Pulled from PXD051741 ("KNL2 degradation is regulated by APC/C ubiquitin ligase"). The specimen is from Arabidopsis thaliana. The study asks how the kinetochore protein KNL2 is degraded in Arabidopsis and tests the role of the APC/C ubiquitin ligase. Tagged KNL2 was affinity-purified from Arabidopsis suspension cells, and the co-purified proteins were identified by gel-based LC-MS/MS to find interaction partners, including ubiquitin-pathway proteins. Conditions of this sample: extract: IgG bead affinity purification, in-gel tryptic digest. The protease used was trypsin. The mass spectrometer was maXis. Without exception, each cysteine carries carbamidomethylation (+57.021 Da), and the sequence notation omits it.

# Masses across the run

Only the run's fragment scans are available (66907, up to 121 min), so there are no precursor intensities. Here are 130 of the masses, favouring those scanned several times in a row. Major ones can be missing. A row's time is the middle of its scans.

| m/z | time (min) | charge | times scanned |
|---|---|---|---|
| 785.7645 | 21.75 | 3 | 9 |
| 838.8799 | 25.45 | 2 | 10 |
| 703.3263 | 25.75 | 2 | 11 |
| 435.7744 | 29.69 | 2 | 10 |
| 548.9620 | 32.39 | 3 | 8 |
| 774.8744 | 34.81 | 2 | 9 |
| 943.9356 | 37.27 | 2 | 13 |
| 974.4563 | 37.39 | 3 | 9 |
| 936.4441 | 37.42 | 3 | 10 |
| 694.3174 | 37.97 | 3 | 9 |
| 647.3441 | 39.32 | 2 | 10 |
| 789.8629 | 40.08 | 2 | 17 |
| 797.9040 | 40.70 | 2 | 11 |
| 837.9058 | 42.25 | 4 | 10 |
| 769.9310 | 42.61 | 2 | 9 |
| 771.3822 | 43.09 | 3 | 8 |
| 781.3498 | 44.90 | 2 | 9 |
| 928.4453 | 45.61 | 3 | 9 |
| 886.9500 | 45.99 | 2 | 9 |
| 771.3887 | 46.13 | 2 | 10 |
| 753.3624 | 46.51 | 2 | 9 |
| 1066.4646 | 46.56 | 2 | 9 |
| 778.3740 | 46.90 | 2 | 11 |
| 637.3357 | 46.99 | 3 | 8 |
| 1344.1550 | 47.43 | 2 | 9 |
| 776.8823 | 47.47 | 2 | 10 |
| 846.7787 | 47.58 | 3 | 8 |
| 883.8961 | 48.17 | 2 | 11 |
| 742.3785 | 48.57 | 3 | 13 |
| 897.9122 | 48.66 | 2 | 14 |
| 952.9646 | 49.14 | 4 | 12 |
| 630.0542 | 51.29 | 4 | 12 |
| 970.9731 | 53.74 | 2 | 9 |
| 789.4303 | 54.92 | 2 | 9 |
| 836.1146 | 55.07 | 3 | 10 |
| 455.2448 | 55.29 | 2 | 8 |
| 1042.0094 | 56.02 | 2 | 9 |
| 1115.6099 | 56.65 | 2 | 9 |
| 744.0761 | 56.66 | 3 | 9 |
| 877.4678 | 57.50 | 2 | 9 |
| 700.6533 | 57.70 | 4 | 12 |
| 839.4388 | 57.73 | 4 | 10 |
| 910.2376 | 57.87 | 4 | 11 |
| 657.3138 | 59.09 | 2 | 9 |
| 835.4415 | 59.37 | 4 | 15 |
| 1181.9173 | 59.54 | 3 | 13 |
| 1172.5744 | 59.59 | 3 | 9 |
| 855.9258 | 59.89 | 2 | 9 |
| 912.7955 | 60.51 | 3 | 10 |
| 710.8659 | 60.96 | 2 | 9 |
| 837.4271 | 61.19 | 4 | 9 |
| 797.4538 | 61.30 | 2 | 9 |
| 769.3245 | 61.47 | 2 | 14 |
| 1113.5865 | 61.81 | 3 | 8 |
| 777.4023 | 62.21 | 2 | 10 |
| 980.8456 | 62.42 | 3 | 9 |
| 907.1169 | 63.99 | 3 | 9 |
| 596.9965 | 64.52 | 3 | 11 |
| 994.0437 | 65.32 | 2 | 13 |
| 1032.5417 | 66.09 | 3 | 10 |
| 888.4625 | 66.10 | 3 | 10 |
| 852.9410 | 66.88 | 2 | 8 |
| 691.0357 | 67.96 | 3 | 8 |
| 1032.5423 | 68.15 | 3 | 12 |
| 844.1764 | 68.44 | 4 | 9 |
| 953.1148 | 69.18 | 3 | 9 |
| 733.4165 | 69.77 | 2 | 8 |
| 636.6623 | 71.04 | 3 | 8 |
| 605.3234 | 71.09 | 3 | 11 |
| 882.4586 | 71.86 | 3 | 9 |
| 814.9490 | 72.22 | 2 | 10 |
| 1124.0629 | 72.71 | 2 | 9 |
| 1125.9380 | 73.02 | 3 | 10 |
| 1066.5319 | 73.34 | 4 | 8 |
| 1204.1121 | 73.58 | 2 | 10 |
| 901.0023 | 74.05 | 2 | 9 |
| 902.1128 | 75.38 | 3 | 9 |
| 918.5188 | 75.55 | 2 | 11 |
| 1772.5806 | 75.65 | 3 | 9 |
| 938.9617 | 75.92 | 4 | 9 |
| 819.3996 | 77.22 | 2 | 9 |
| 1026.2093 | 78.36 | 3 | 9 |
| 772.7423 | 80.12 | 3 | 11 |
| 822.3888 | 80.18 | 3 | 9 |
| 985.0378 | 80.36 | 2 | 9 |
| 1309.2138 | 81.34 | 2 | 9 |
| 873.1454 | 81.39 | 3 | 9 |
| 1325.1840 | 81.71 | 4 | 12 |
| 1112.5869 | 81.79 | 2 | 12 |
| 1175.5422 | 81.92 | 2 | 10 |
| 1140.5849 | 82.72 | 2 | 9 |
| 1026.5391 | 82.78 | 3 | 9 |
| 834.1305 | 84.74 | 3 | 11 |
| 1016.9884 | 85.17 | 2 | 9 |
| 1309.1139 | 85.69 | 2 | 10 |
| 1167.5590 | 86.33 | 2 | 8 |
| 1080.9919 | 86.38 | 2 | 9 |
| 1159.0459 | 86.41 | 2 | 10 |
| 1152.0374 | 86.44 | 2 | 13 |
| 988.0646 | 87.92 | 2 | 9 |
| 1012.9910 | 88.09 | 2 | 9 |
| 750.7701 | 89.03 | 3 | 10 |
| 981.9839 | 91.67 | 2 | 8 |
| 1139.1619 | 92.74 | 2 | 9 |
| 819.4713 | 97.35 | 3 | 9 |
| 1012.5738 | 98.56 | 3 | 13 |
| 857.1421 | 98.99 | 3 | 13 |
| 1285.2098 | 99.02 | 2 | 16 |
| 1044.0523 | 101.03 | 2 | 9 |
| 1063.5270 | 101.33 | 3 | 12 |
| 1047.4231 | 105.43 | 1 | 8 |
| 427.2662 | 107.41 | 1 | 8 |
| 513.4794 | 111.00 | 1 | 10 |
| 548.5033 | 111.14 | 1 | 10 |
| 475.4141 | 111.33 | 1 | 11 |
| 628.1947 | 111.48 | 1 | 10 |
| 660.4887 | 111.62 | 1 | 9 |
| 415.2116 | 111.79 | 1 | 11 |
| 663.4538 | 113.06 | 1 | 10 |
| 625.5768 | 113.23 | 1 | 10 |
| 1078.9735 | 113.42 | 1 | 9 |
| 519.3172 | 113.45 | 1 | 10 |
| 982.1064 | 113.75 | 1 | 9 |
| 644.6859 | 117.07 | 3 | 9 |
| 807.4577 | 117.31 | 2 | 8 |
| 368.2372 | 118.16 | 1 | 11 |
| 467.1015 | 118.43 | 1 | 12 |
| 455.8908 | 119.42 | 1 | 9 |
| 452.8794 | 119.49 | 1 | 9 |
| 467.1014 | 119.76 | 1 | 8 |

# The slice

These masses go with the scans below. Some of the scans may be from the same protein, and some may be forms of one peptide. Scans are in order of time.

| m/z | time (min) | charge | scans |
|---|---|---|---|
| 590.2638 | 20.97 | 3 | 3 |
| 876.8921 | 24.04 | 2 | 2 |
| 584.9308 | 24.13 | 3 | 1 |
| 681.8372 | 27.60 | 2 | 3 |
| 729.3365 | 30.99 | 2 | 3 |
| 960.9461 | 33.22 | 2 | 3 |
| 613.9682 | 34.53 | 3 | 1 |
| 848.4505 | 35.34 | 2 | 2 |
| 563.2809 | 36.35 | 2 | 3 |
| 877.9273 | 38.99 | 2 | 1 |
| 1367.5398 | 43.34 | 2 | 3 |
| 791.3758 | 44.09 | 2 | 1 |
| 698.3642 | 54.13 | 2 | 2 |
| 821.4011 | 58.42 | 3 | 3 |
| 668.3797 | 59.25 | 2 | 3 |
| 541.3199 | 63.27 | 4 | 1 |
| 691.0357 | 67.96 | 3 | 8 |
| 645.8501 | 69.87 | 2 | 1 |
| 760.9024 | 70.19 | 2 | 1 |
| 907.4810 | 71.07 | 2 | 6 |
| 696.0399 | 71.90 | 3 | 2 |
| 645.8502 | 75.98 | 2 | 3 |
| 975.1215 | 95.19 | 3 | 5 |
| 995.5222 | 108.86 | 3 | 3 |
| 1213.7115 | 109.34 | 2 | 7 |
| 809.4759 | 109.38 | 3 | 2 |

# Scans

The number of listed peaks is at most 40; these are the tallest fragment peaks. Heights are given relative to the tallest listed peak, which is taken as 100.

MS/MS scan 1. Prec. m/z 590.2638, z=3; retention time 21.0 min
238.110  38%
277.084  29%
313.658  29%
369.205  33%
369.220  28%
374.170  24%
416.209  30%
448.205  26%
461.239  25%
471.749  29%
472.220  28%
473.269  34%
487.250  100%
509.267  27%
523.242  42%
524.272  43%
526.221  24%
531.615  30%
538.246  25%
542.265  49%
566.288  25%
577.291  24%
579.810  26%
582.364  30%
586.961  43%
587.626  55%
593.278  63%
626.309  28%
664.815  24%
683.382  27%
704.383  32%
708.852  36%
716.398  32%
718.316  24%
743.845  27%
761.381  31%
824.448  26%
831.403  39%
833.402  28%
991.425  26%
Suggested sequence: M(+15.99)ETVCDSVDTKPQDK 0.90
Protein: AT3G52170-like helix-turn-helix domain-containing protein (At3g52170, A0A384KN25)
Marked peaks: 277.084 b2 | 416.209 y7++ | 487.250 y4 | 509.267 y9++ | 716.398 y6

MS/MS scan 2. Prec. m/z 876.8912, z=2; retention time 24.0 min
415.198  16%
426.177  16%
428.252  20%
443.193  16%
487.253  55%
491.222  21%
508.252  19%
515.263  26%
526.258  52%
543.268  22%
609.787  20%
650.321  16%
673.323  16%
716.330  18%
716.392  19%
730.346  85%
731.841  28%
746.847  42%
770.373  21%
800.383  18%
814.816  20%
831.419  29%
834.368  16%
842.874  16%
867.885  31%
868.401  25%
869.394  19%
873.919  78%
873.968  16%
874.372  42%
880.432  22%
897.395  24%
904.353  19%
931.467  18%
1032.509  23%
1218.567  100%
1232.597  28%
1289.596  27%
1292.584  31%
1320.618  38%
Suggested sequence: METVCDSVDTKPQDK 0.90
Protein: AT3G52170-like helix-turn-helix domain-containing protein (At3g52170, A0A384KN25)
Marked peaks: 443.193 b4-H2O | 487.253 y4 | 716.392 y6 | 746.847 y13++ | 831.419 y7 | 867.885 precursor-H2O++ | 904.353 b8-H2O | 1292.584 y11

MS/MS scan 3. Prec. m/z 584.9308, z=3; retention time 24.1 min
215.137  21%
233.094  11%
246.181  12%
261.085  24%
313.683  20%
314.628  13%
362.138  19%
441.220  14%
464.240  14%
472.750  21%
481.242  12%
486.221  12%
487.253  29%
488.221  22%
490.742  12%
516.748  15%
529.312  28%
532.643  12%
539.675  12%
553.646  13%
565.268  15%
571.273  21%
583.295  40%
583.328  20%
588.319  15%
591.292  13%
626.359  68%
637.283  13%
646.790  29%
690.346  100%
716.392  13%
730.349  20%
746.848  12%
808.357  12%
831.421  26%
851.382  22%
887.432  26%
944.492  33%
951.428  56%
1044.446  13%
Same neutral mass as scan 2, in a different charge state and at about the same time. Shared peaks include that scan's y4, y6, y7 and y13++.
Suggested sequence: METVCDSVDTKPQDK 0.90
Protein: AT3G52170-like helix-turn-helix domain-containing protein (At3g52170, A0A384KN25)
Marked peaks: 233.094 a2 | 261.085 b2 | 362.138 b3 | 487.253 y4 | 646.790 y11++ | 716.392 y6 | 746.848 y13++ | 831.421 y7

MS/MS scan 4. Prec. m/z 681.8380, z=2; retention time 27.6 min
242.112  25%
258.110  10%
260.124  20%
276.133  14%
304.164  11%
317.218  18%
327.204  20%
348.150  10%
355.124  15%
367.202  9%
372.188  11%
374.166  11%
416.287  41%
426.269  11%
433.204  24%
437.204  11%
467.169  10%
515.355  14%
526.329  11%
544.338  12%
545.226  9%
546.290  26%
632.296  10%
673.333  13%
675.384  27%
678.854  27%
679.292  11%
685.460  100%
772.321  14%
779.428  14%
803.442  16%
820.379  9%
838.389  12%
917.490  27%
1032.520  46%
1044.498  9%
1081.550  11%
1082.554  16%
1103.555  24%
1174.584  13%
Suggested sequence: STAADNQMQVGIK 0.99
Protein: Heat shock 70 kDa protein 9, mitochondrial (HSP70-9, Q8GUM2)
Marked peaks: 242.112 b3-H2O | 258.110 int AAD | 260.124 b3 | 317.218 y3 | 416.287 y4 | 544.338 y5 | 673.333 precursor-NH3++ | 675.384 y6 | 803.442 y7 | 917.490 y8 | 1032.520 y9 | 1103.555 y10 | 1174.584 y11

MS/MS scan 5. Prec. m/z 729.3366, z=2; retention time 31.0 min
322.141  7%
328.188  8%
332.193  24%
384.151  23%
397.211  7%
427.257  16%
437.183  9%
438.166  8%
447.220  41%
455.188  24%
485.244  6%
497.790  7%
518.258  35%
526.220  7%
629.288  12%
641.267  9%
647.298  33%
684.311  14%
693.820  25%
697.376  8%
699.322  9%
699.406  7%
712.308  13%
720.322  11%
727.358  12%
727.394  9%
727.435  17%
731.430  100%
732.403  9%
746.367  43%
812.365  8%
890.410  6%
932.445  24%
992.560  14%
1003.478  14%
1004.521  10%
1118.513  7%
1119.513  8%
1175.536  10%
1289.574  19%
Suggested sequence: APNGDAWVEAN(+0.98)GQK 0.98
Protein: Heat shock 70 kDa protein 9, mitochondrial (HSP70-9, Q8GUM2)
Marked peaks: 332.193 y3 | 384.151 int PNGD | 437.183 b5-H2O | 438.166 b5-NH3 | 447.220 y4 | 455.188 b5 | 518.258 y5 | 526.220 b6 | 629.288 y6-H2O | 641.267 int PNGDAW | 647.298 y6 | 684.311 a7 | 693.820 y13++ | 712.308 b7 | 720.322 precursor-H2O++ | 746.367 y7 | 932.445 y8 | 1003.478 y9 | 1118.513 y10 | 1119.513 y10 13C | 1175.536 y11 | 1289.574 y12

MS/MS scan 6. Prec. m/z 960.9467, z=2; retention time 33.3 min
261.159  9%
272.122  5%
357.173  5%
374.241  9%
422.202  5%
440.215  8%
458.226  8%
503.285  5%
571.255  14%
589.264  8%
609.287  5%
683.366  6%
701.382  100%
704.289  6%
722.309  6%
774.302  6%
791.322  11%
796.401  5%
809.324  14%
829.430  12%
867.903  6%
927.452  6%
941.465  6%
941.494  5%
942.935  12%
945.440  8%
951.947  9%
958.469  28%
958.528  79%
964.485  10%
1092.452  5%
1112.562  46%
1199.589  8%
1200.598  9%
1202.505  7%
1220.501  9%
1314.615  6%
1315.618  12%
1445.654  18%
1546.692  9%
Suggested sequence: SVTSTMDSPDAQPTELNK 0.99
Protein: AT3G52170-like helix-turn-helix domain-containing protein (At3g52170, A0A384KN25)
Marked peaks: 261.159 y2 | 357.173 b4-H2O | 374.241 y3 | 458.226 b5-H2O | 503.285 y4 | 589.264 b6-H2O | 683.366 y6-H2O | 701.382 y6 | 704.289 b7-H2O | 722.309 b7 | 791.322 b8-H2O | 809.324 b8 | 829.430 y7 | 867.903 y16++ | 951.947 precursor-H2O++ | 1092.452 b11 | 1112.562 y10 | 1199.589 y11 | 1200.598 y11 13C | 1202.505 b12-H2O | 1220.501 b12 | 1314.615 y12 | 1445.654 y13 | 1546.692 y14

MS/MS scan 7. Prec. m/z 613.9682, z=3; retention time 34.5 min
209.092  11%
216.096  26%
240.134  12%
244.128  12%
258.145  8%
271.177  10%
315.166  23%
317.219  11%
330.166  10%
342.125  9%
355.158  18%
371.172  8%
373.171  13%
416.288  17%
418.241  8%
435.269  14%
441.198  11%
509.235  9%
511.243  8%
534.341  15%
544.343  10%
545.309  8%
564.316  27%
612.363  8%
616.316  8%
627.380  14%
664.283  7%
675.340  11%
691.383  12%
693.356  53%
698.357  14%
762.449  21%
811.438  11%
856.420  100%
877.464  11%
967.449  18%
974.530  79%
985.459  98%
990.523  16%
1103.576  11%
Against scan 4, the neutral mass is about 477.22 Da heavier. Recurring here: that scan's y3, y4 and y5.
Suggested sequence: SQVFSTAADNQM(+15.99)QVGIK 0.90
Protein: Heat shock 70 kDa protein 9, mitochondrial (HSP70-9, Q8GUM2)
Marked peaks: 216.096 b2 | 315.166 b3 | 317.219 y3 | 416.288 y4 | 544.343 y5 | 627.380 y6-CH4SO | 691.383 y6

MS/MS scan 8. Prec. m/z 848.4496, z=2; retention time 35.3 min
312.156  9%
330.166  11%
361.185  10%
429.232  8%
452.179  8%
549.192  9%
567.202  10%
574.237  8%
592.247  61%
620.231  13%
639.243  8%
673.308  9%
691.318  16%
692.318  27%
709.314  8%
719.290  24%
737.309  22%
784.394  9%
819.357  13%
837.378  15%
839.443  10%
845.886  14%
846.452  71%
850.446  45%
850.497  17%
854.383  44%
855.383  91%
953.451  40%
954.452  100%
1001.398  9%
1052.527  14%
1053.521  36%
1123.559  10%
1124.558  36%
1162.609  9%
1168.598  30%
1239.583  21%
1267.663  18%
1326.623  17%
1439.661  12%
Suggested sequence: ETVVVN(+0.98)GVIGNVHETK 0.40 or none of these 0.60
Protein: AT3G52170-like helix-turn-helix domain-containing protein (At3g52170, A0A384KN25), if the peptide is right
Marked peaks: 312.156 b3-H2O | 330.166 b3 | 429.232 b4 | 784.394 y7 | 839.443 precursor-H2O++ | 1168.598 y11 | 1267.663 y12

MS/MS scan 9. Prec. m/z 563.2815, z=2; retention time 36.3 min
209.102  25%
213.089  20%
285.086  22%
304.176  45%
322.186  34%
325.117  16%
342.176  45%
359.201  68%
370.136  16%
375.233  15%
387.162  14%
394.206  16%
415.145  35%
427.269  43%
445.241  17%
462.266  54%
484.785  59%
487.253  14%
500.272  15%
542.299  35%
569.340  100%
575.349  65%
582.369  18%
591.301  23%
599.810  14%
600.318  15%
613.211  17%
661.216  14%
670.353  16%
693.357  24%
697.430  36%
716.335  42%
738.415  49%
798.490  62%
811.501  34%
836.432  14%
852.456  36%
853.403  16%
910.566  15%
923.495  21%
Suggested sequence: SDANYLSSLR 0.99
Protein: Dihydropyrimidinase (PYD2, Q9FMP3)
Marked peaks: 370.136 b4-H2O | 375.233 y3 | 445.241 y4-NH3 | 462.266 y4 | 575.349 y5 | 738.415 y6 | 852.456 y7 | 923.495 y8

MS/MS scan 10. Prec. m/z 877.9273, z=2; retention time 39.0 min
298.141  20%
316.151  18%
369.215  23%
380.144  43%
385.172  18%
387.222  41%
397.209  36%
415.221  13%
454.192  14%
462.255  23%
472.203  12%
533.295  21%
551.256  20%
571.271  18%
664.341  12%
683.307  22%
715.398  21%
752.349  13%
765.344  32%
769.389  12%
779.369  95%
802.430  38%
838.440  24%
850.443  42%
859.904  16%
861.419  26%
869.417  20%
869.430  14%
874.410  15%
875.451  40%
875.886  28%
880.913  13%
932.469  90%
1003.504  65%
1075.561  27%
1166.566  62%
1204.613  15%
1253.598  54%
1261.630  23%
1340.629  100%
Suggested sequence: VDTVSSYAGNEVASVEK 0.99
Protein: AT3G52170-like helix-turn-helix domain-containing protein (At3g52170, A0A384KN25)
Marked peaks: 298.141 b3-H2O | 316.151 b3 | 387.222 a4 | 397.209 b4-H2O | 415.221 b4 | 462.255 y4 | 533.295 y5 | 571.271 b6-H2O | 752.349 b7 | 869.417 precursor-NH3++ | 875.451 y8 | 932.469 y9 | 1003.504 y10 | 1166.566 y11 | 1253.598 y12 | 1340.629 y13

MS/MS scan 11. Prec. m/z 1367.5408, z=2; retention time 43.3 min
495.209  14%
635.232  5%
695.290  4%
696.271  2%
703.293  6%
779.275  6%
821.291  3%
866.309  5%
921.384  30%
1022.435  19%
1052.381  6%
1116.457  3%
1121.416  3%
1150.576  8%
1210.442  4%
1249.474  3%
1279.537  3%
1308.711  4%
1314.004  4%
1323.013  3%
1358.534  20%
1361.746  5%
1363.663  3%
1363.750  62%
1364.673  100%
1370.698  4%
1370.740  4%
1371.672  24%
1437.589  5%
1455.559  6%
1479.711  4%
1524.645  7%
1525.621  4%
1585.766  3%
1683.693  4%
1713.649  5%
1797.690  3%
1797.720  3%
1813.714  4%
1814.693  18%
Suggested sequence: GSGSSGSDGSSGEGTSGTEQTPEAEFEEA 0.90
Protein: Heat shock 70 kDa protein 9, mitochondrial (HSP70-9, Q8GUM2)
Marked peaks: 495.209 y4 | 635.232 b8 | 695.290 y6 | 703.293 int PEAEFE | 779.275 b10 | 866.309 b11 | 921.384 y8 | 1022.435 y9 | 1052.381 b13 | 1210.442 b15 | 1279.537 y11 | 1358.534 precursor-H2O++ | 1437.589 y13 | 1455.559 b18 | 1524.645 y14 | 1813.714 b21

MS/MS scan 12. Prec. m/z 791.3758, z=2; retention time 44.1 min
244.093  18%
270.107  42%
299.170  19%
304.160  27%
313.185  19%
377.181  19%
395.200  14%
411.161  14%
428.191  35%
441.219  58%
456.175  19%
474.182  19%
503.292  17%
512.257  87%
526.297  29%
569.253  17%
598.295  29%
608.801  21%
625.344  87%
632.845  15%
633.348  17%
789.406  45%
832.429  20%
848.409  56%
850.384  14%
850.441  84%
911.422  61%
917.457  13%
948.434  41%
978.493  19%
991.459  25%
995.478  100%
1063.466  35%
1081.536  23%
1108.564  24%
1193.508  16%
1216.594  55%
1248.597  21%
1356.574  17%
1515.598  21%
Suggested sequence: ETENIFSEESQLR 0.90
Protein: Serine/threonine-protein kinase Nek7 (NEK7, Q9LHI7)
Marked peaks: 456.175 b4-H2O | 474.182 b4 | 503.292 y4 | 569.253 b5-H2O | 848.409 y7 | 995.478 y8 | 1108.564 y9

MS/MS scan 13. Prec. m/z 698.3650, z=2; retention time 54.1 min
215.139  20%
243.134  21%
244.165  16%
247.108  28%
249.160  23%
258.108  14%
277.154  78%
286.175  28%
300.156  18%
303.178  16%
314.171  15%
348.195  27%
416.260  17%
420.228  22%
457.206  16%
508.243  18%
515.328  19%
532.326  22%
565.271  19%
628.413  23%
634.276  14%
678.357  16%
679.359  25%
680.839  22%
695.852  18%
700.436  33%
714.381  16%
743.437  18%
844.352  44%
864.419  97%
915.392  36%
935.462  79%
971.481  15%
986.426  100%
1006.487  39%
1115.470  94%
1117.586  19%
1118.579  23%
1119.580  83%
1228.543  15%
Suggested sequence: IYLAAGELFGGER 0.99
Protein: O-fucosyltransferase family protein (AT9943_LOCUS355, A0A5S9SLR7)
Marked peaks: 249.160 a2 | 258.108 int AGE | 277.154 b2 | 300.156 int GEL | 565.271 y5 | 678.357 y6 | 864.419 y8 | 935.462 y9 | 1006.487 y10 | 1119.580 y11

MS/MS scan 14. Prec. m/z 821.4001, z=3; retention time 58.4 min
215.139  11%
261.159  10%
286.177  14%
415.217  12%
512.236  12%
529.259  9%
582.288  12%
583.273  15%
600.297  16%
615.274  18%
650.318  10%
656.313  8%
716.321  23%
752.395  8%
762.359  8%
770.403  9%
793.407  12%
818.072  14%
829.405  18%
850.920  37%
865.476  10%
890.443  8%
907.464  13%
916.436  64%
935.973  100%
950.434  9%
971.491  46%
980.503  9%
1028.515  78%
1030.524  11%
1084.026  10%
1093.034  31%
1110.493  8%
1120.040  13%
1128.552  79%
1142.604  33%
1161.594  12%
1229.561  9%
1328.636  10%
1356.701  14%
Suggested sequence: PVGNDVIGIDLGTTNSCVSVMEGK 0.85 or none of these 0.15
Protein: Heat shock 70 kDa protein 9, mitochondrial (HSP70-9, Q8GUM2)
Marked peaks: 582.288 b6 | 650.318 y6 | 752.395 b8 | 865.476 b9 | 980.503 b10 | 1110.493 y10

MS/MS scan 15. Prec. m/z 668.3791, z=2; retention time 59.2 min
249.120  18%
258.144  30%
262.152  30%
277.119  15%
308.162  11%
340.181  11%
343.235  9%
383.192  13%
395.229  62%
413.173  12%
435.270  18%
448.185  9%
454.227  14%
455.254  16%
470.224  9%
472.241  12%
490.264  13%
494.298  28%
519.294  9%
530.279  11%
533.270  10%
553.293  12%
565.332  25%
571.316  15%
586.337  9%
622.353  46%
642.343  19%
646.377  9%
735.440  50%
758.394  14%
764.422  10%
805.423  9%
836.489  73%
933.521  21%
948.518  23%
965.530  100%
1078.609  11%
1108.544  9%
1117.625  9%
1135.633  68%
Suggested sequence: SLGIETLGAVFTK 0.99
Protein: Heat shock 70 kDa protein 9, mitochondrial (HSP70-9, Q8GUM2)
Marked peaks: 258.144 b3 | 395.229 y3 | 494.298 y4 | 565.332 y5 | 622.353 y6 | 735.440 y7 | 836.489 y8 | 965.530 y9 | 1078.609 y10 | 1117.625 y11-H2O | 1135.633 y11

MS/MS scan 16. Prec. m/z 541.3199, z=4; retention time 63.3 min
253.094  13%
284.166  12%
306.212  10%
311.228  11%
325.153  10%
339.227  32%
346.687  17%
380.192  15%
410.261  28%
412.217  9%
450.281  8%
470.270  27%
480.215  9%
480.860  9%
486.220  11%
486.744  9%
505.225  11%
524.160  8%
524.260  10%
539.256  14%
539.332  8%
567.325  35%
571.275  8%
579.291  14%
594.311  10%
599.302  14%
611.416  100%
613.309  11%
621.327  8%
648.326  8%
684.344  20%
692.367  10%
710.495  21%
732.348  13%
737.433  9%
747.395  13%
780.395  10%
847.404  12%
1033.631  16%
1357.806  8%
Suggested sequence: unknown

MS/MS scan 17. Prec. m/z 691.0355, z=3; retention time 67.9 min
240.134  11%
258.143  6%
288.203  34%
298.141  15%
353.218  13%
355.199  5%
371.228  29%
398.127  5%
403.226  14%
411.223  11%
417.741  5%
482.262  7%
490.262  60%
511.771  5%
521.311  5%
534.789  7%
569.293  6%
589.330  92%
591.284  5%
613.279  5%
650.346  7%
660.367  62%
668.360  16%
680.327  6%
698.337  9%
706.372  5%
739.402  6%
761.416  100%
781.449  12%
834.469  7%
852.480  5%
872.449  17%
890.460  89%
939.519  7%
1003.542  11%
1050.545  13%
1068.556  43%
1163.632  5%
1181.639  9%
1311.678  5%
Suggested sequence: EKIPAEIASEIETAVSDLR 0.99
Protein: Heat shock 70 kDa protein 9, mitochondrial (HSP70-9, Q8GUM2)
Marked peaks: 240.134 b2-H2O | 258.143 b2 | 288.203 y2 | 298.141 int PAE | 353.218 b3-H2O | 371.228 b3 | 403.226 y3 | 411.223 int IPAE | 417.741 b8-H2O++ | 482.262 int PAEIA | 490.262 y4 | 521.311 b5-H2O | 534.789 b10++ | 569.293 int PAEIAS | 589.330 y5 | 650.346 b6-H2O | 660.367 y6 | 668.360 b6 | 706.372 b13++ | 761.416 y7 | 781.449 b7 | 834.469 b8-H2O | 852.480 b8 | 872.449 y8-H2O | 890.460 y8 | 939.519 b9 | 1003.542 y9 | 1050.545 b10-H2O | 1068.556 b10 | 1163.632 b11-H2O | 1181.639 b11

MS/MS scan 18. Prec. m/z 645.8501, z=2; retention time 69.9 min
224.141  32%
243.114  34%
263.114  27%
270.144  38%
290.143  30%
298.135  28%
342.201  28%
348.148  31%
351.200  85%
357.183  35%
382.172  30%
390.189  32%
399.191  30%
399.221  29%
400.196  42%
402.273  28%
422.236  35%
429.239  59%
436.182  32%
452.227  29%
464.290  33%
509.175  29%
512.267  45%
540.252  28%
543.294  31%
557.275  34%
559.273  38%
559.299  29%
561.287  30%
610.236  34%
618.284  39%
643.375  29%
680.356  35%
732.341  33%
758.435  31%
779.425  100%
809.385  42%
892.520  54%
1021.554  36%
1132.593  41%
Suggested sequence: (+42.01)-VQEIVSEIFGK 0.90
Protein: Heat shock 70 kDa protein 9, mitochondrial (HSP70-9, Q8GUM2)
Marked peaks: 270.144 b2 | 342.201 int EIV | 351.200 y3 | 399.191 b3 | 464.290 y4 | 512.267 b4 | 680.356 y6 | 779.425 y7 | 892.520 y8 | 1021.554 y9 | 1132.593 y10-NH3

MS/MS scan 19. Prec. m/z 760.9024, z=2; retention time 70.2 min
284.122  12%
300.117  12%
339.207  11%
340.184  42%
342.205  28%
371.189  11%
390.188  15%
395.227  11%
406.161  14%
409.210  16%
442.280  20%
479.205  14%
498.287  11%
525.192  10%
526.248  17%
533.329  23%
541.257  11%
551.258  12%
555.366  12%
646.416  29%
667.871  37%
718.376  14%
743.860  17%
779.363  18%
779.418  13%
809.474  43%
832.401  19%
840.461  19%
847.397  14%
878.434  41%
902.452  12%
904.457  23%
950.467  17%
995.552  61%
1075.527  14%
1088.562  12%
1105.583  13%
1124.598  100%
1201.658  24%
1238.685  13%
Suggested sequence: DAPIEWYLTTALK 0.99
Protein: O-fucosyltransferase family protein (AT9943_LOCUS355, A0A5S9SLR7)
Marked peaks: 284.122 b3 | 340.184 int PIE | 498.287 y8++ | 526.248 b5 | 533.329 y5 | 646.416 y6 | 667.871 y11++ | 809.474 y7 | 995.552 y8 | 1124.598 y9

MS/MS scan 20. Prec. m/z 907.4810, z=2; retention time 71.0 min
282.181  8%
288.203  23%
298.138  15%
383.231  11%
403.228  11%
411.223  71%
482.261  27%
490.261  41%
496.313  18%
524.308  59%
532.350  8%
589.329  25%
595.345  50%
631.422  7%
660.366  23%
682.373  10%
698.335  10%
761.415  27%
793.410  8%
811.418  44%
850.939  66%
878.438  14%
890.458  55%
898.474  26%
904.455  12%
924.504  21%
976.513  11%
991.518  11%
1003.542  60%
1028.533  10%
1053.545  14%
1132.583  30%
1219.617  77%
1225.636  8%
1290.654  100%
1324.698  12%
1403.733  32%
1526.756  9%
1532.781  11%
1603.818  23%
Relative to scan 17, the neutral mass is about 257.14 Da lighter. The peaks in common include that scan's y2, y3, y4, y5, y6, y7, y8 and y9. Moved by the same mass: that scan's b6 to 411.223 (b4 here), b7 to 524.308 (b5 here), b8 to 595.345 (b6 here), b9 to 682.373 (b7 here), b10 to 811.418 (b8 here).
Suggested sequence: IPAEIASEIETAVSDLR 0.99
Protein: Heat shock 70 kDa protein 9, mitochondrial (HSP70-9, Q8GUM2)
Marked peaks: 282.181 b3 | 288.203 y2 | 298.138 int PAE | 383.231 a4 | 403.228 y3 | 411.223 b4 | 482.261 int PAEIA | 490.261 y4 | 496.313 a5 | 524.308 b5 | 589.329 y5 | 595.345 b6 | 660.366 y6 | 682.373 b7 | 761.415 y7 | 793.410 b8-H2O | 811.418 b8 | 850.939 y16++ | 890.458 y8 | 898.474 precursor-H2O++ | 924.504 b9 | 1003.542 y9 | 1053.545 b10 | 1132.583 y10 | 1219.617 y11 | 1225.636 b12 | 1290.654 y12 | 1324.698 b13 | 1403.733 y13 | 1526.756 b15 | 1532.781 y14 | 1603.818 y15

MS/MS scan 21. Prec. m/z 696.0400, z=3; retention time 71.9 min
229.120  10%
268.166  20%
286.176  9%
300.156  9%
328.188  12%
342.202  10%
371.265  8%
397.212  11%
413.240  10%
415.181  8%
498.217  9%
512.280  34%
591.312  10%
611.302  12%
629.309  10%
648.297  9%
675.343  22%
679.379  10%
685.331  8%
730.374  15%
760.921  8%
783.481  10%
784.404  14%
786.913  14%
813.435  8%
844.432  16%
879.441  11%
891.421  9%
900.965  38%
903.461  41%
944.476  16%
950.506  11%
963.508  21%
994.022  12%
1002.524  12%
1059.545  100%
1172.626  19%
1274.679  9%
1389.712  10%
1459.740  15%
Suggested sequence: VSVIDLADTIGVDLYHVEK 0.99
Protein: E3 UFM1-protein ligase 1 homolog (At3g46220, Q9LX73)
Marked peaks: 229.120 int ID | 268.166 b3-H2O | 286.176 b3 | 300.156 int DLA | 328.188 int VID | 342.202 int IDL | 413.240 int IDLA | 415.181 int DLAD | 512.280 y4 | 675.343 y5 | 730.374 y13++ | 786.913 y14++ | 813.435 b8 | 844.432 y15++ | 900.965 y16++ | 903.461 y7 | 950.506 y17++ | 994.022 y18++ | 1002.524 y8 | 1059.545 y9 | 1172.626 y10 | 1459.740 y13

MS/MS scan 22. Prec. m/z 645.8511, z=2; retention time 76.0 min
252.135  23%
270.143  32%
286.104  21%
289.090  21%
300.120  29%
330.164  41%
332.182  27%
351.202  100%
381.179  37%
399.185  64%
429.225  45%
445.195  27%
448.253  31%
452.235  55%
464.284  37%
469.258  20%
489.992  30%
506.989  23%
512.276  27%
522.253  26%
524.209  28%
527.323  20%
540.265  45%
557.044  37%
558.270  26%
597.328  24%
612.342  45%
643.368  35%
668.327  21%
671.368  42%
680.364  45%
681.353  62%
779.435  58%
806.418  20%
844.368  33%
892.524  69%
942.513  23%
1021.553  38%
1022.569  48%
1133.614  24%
The same precursor as scan 18, but 6 min later. Recurring here: scan 18's b3, b4, y3, y4, y6, y7, y8 and y9.
Suggested sequence: (+42.01)-VQEIVSEIFGK 0.85 or none of these 0.15
Protein: Heat shock 70 kDa protein 9, mitochondrial (HSP70-9, Q8GUM2)
Marked peaks: 252.135 b2-H2O | 270.143 b2 | 330.164 int SEI | 351.202 y3 | 381.179 b3-H2O | 399.185 b3 | 464.284 y4 | 512.276 b4 | 680.364 y6 | 681.353 b6-NH3 | 779.435 y7 | 892.524 y8 | 1021.553 y9

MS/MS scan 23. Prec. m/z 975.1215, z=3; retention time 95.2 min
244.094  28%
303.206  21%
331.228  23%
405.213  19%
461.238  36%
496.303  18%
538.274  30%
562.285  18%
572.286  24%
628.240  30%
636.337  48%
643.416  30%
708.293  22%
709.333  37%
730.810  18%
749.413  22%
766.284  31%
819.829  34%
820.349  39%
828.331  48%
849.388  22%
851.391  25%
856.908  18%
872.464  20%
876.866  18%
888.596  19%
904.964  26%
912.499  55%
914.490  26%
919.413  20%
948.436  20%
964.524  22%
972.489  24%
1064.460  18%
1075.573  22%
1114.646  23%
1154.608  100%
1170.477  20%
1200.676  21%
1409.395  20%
Suggested sequence: ATN(+0.98)GDTFLGGEDFDNTLLEYLVNEFK 0.50 or none of these 0.50
Protein: Heat shock 70 kDa protein 9, mitochondrial (HSP70-9, Q8GUM2), if the peptide is right
Marked peaks: 244.094 int GGE | 405.213 y3-H2O | 636.337 y5 | 708.293 b7 | 749.413 y6 | 912.499 y7 | 1064.460 b11 | 1154.608 y9

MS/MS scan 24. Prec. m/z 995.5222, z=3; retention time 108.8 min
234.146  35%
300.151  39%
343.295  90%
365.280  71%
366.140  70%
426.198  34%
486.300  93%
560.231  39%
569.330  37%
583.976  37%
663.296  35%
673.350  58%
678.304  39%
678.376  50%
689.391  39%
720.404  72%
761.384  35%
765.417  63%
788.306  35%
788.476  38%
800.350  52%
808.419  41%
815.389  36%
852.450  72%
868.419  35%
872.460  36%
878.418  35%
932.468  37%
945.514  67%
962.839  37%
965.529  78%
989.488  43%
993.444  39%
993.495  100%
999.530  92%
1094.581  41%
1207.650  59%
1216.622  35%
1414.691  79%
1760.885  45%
Suggested sequence: EGVIAVFDLGGGTFDVSILEISSGVFEVK 0.90
Protein: Heat shock 70 kDa protein 9, mitochondrial (HSP70-9, Q8GUM2)
Marked peaks: 569.330 b6 | 678.376 y6 | 765.417 y7 | 852.450 y8 | 965.529 y9 | 1094.581 y10 | 1207.650 y11 | 1216.622 b13

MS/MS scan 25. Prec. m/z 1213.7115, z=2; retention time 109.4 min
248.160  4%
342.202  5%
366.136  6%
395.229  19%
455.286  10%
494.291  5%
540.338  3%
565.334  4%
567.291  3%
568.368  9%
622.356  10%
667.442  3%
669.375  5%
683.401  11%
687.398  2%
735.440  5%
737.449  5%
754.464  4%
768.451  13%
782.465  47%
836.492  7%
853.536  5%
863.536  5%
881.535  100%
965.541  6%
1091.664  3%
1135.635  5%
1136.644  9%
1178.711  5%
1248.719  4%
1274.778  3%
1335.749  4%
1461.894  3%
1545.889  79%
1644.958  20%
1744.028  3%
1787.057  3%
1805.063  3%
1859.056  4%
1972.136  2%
Against scan 15, the neutral mass is about 1090.66 Da heavier. The peaks in common include that scan's y3, y5, y6, y7, y8 and y11.
Suggested sequence: DLLLLDVVPLSLGIETLGAVFTK 0.99
Protein: Heat shock 70 kDa protein 9, mitochondrial (HSP70-9, Q8GUM2)
Marked peaks: 248.160 y2 | 342.202 b3 | 395.229 y3 | 455.286 b4 | 565.334 y5 | 568.368 b5 | 622.356 y6 | 683.401 b6 | 735.440 y7 | 782.465 b7 | 836.492 y8 | 853.536 a8 | 881.535 b8 | 1091.664 b10 | 1135.635 y11 | 1178.711 b11 | 1248.719 y12 | 1335.749 y13 | 1461.894 b14 | 1545.889 y15 | 1644.958 y16 | 1744.028 y17 | 1787.057 b17-H2O | 1805.063 b17 | 1859.056 y18 | 1972.136 y19

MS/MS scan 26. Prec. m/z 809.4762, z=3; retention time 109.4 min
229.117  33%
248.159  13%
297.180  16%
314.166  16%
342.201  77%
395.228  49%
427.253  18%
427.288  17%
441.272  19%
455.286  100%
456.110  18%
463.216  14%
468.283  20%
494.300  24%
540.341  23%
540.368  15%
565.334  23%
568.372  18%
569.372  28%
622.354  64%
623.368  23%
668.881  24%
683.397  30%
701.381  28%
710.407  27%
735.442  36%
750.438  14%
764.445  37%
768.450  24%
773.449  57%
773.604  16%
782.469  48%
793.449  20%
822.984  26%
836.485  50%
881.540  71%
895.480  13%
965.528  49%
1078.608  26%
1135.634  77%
Same neutral mass as scan 25, in a different charge state and at about the same time. Recurring here: scan 25's b8, y2, y3, y5, y6, y7, y8 and y11.
Suggested sequence: DLLLLDVVPLSLGIETLGAVFTK 0.99
Protein: Heat shock 70 kDa protein 9, mitochondrial (HSP70-9, Q8GUM2)
Marked peaks: 229.117 b2 | 248.159 y2 | 342.201 b3 | 395.228 y3 | 427.253 int LDVV | 427.288 a4 | 441.272 int LLDV | 455.286 b4 | 468.283 int PLSLG | 494.300 y4 | 565.334 y5 | 568.372 b5 | 622.354 y6 | 683.397 b6 | 735.442 y7 | 764.445 b7-H2O | 773.449 y15++ | 782.469 b7 | 822.984 y16++ | 836.485 y8 | 881.540 b8 | 965.528 y9 | 1078.608 y10 | 1135.634 y11

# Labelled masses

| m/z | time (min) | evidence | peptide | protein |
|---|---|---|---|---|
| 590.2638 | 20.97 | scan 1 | M(+15.99)ETVCDSVDTKPQDK | AT3G52170-like helix-turn-helix domain-containing protein (A0A384KN25) |
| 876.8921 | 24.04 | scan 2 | METVCDSVDTKPQDK | AT3G52170-like helix-turn-helix domain-containing protein (A0A384KN25) |
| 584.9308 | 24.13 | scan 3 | METVCDSVDTKPQDK | AT3G52170-like helix-turn-helix domain-containing protein (A0A384KN25) |
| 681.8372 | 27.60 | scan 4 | STAADNQMQVGIK | HSP70-9 |
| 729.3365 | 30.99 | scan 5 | APNGDAWVEAN(+0.98)GQK | HSP70-9 |
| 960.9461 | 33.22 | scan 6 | SVTSTMDSPDAQPTELNK | AT3G52170-like helix-turn-helix domain-containing protein (A0A384KN25) |
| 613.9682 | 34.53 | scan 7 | SQVFSTAADNQM(+15.99)QVGIK | HSP70-9 |
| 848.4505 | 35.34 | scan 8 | ETVVVN(+0.98)GVIGNVHETK (only a guess) | AT3G52170-like helix-turn-helix domain-containing protein (A0A384KN25), if the peptide is right |
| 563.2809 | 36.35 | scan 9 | SDANYLSSLR | PYD2 |
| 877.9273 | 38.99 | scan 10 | VDTVSSYAGNEVASVEK | AT3G52170-like helix-turn-helix domain-containing protein (A0A384KN25) |
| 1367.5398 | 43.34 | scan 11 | GSGSSGSDGSSGEGTSGTEQTPEAEFEEA | HSP70-9 |
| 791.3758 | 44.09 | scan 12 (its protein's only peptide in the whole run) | ETENIFSEESQLR | NEK7 (rests on one peptide) |
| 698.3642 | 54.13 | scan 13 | IYLAAGELFGGER | O-fucosyltransferase family protein (A0A5S9SLR7) |
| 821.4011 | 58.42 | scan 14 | PVGNDVIGIDLGTTNSCVSVMEGK | HSP70-9 |
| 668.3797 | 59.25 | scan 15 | SLGIETLGAVFTK | HSP70-9 |
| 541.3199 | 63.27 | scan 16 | unknown | - |
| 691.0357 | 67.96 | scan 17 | EKIPAEIASEIETAVSDLR | HSP70-9 |
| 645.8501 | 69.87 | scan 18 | (+42.01)-VQEIVSEIFGK | HSP70-9 |
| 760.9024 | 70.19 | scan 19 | DAPIEWYLTTALK | O-fucosyltransferase family protein (A0A5S9SLR7) |
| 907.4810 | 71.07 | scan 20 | IPAEIASEIETAVSDLR | HSP70-9 |
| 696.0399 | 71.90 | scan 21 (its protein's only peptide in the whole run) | VSVIDLADTIGVDLYHVEK | At3g46220 (rests on one peptide) |
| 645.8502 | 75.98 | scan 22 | (+42.01)-VQEIVSEIFGK | HSP70-9 |
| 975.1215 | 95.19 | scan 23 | ATN(+0.98)GDTFLGGEDFDNTLLEYLVNEFK (uncertain) | HSP70-9, if the peptide is right |
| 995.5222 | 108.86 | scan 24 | EGVIAVFDLGGGTFDVSILEISSGVFEVK | HSP70-9 |
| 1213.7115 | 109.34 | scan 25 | DLLLLDVVPLSLGIETLGAVFTK | HSP70-9 |
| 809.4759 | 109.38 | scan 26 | DLLLLDVVPLSLGIETLGAVFTK | HSP70-9 |

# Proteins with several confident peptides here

- Scans 1, 2, 3, 6 and 10: 3 peptides of AT3G52170-like helix-turn-helix domain-containing protein (At3g52170, A0A384KN25). These scans cover residues 201-215, 278-295 and 419-435 of its 499 residues. Scan 8 may belong here too.
- Scans 4, 5, 7, 11, 14, 15, 17, 18, 20, 22, 24, 25 and 26: 11 peptides of Heat shock 70 kDa protein 9, mitochondrial (HSP70-9, Q8GUM2). These scans cover residues 49-72, 146-159, 235-263, 393-403, 432-454, 467-483, 599-617 and 649-677 of its 682 residues. Scan 23 may belong here too.
- Scans 13 and 19: 2 peptides of O-fucosyltransferase family protein (AT9943_LOCUS355, A0A5S9SLR7). These scans cover residues 183-195 and 331-343 of its 519 residues.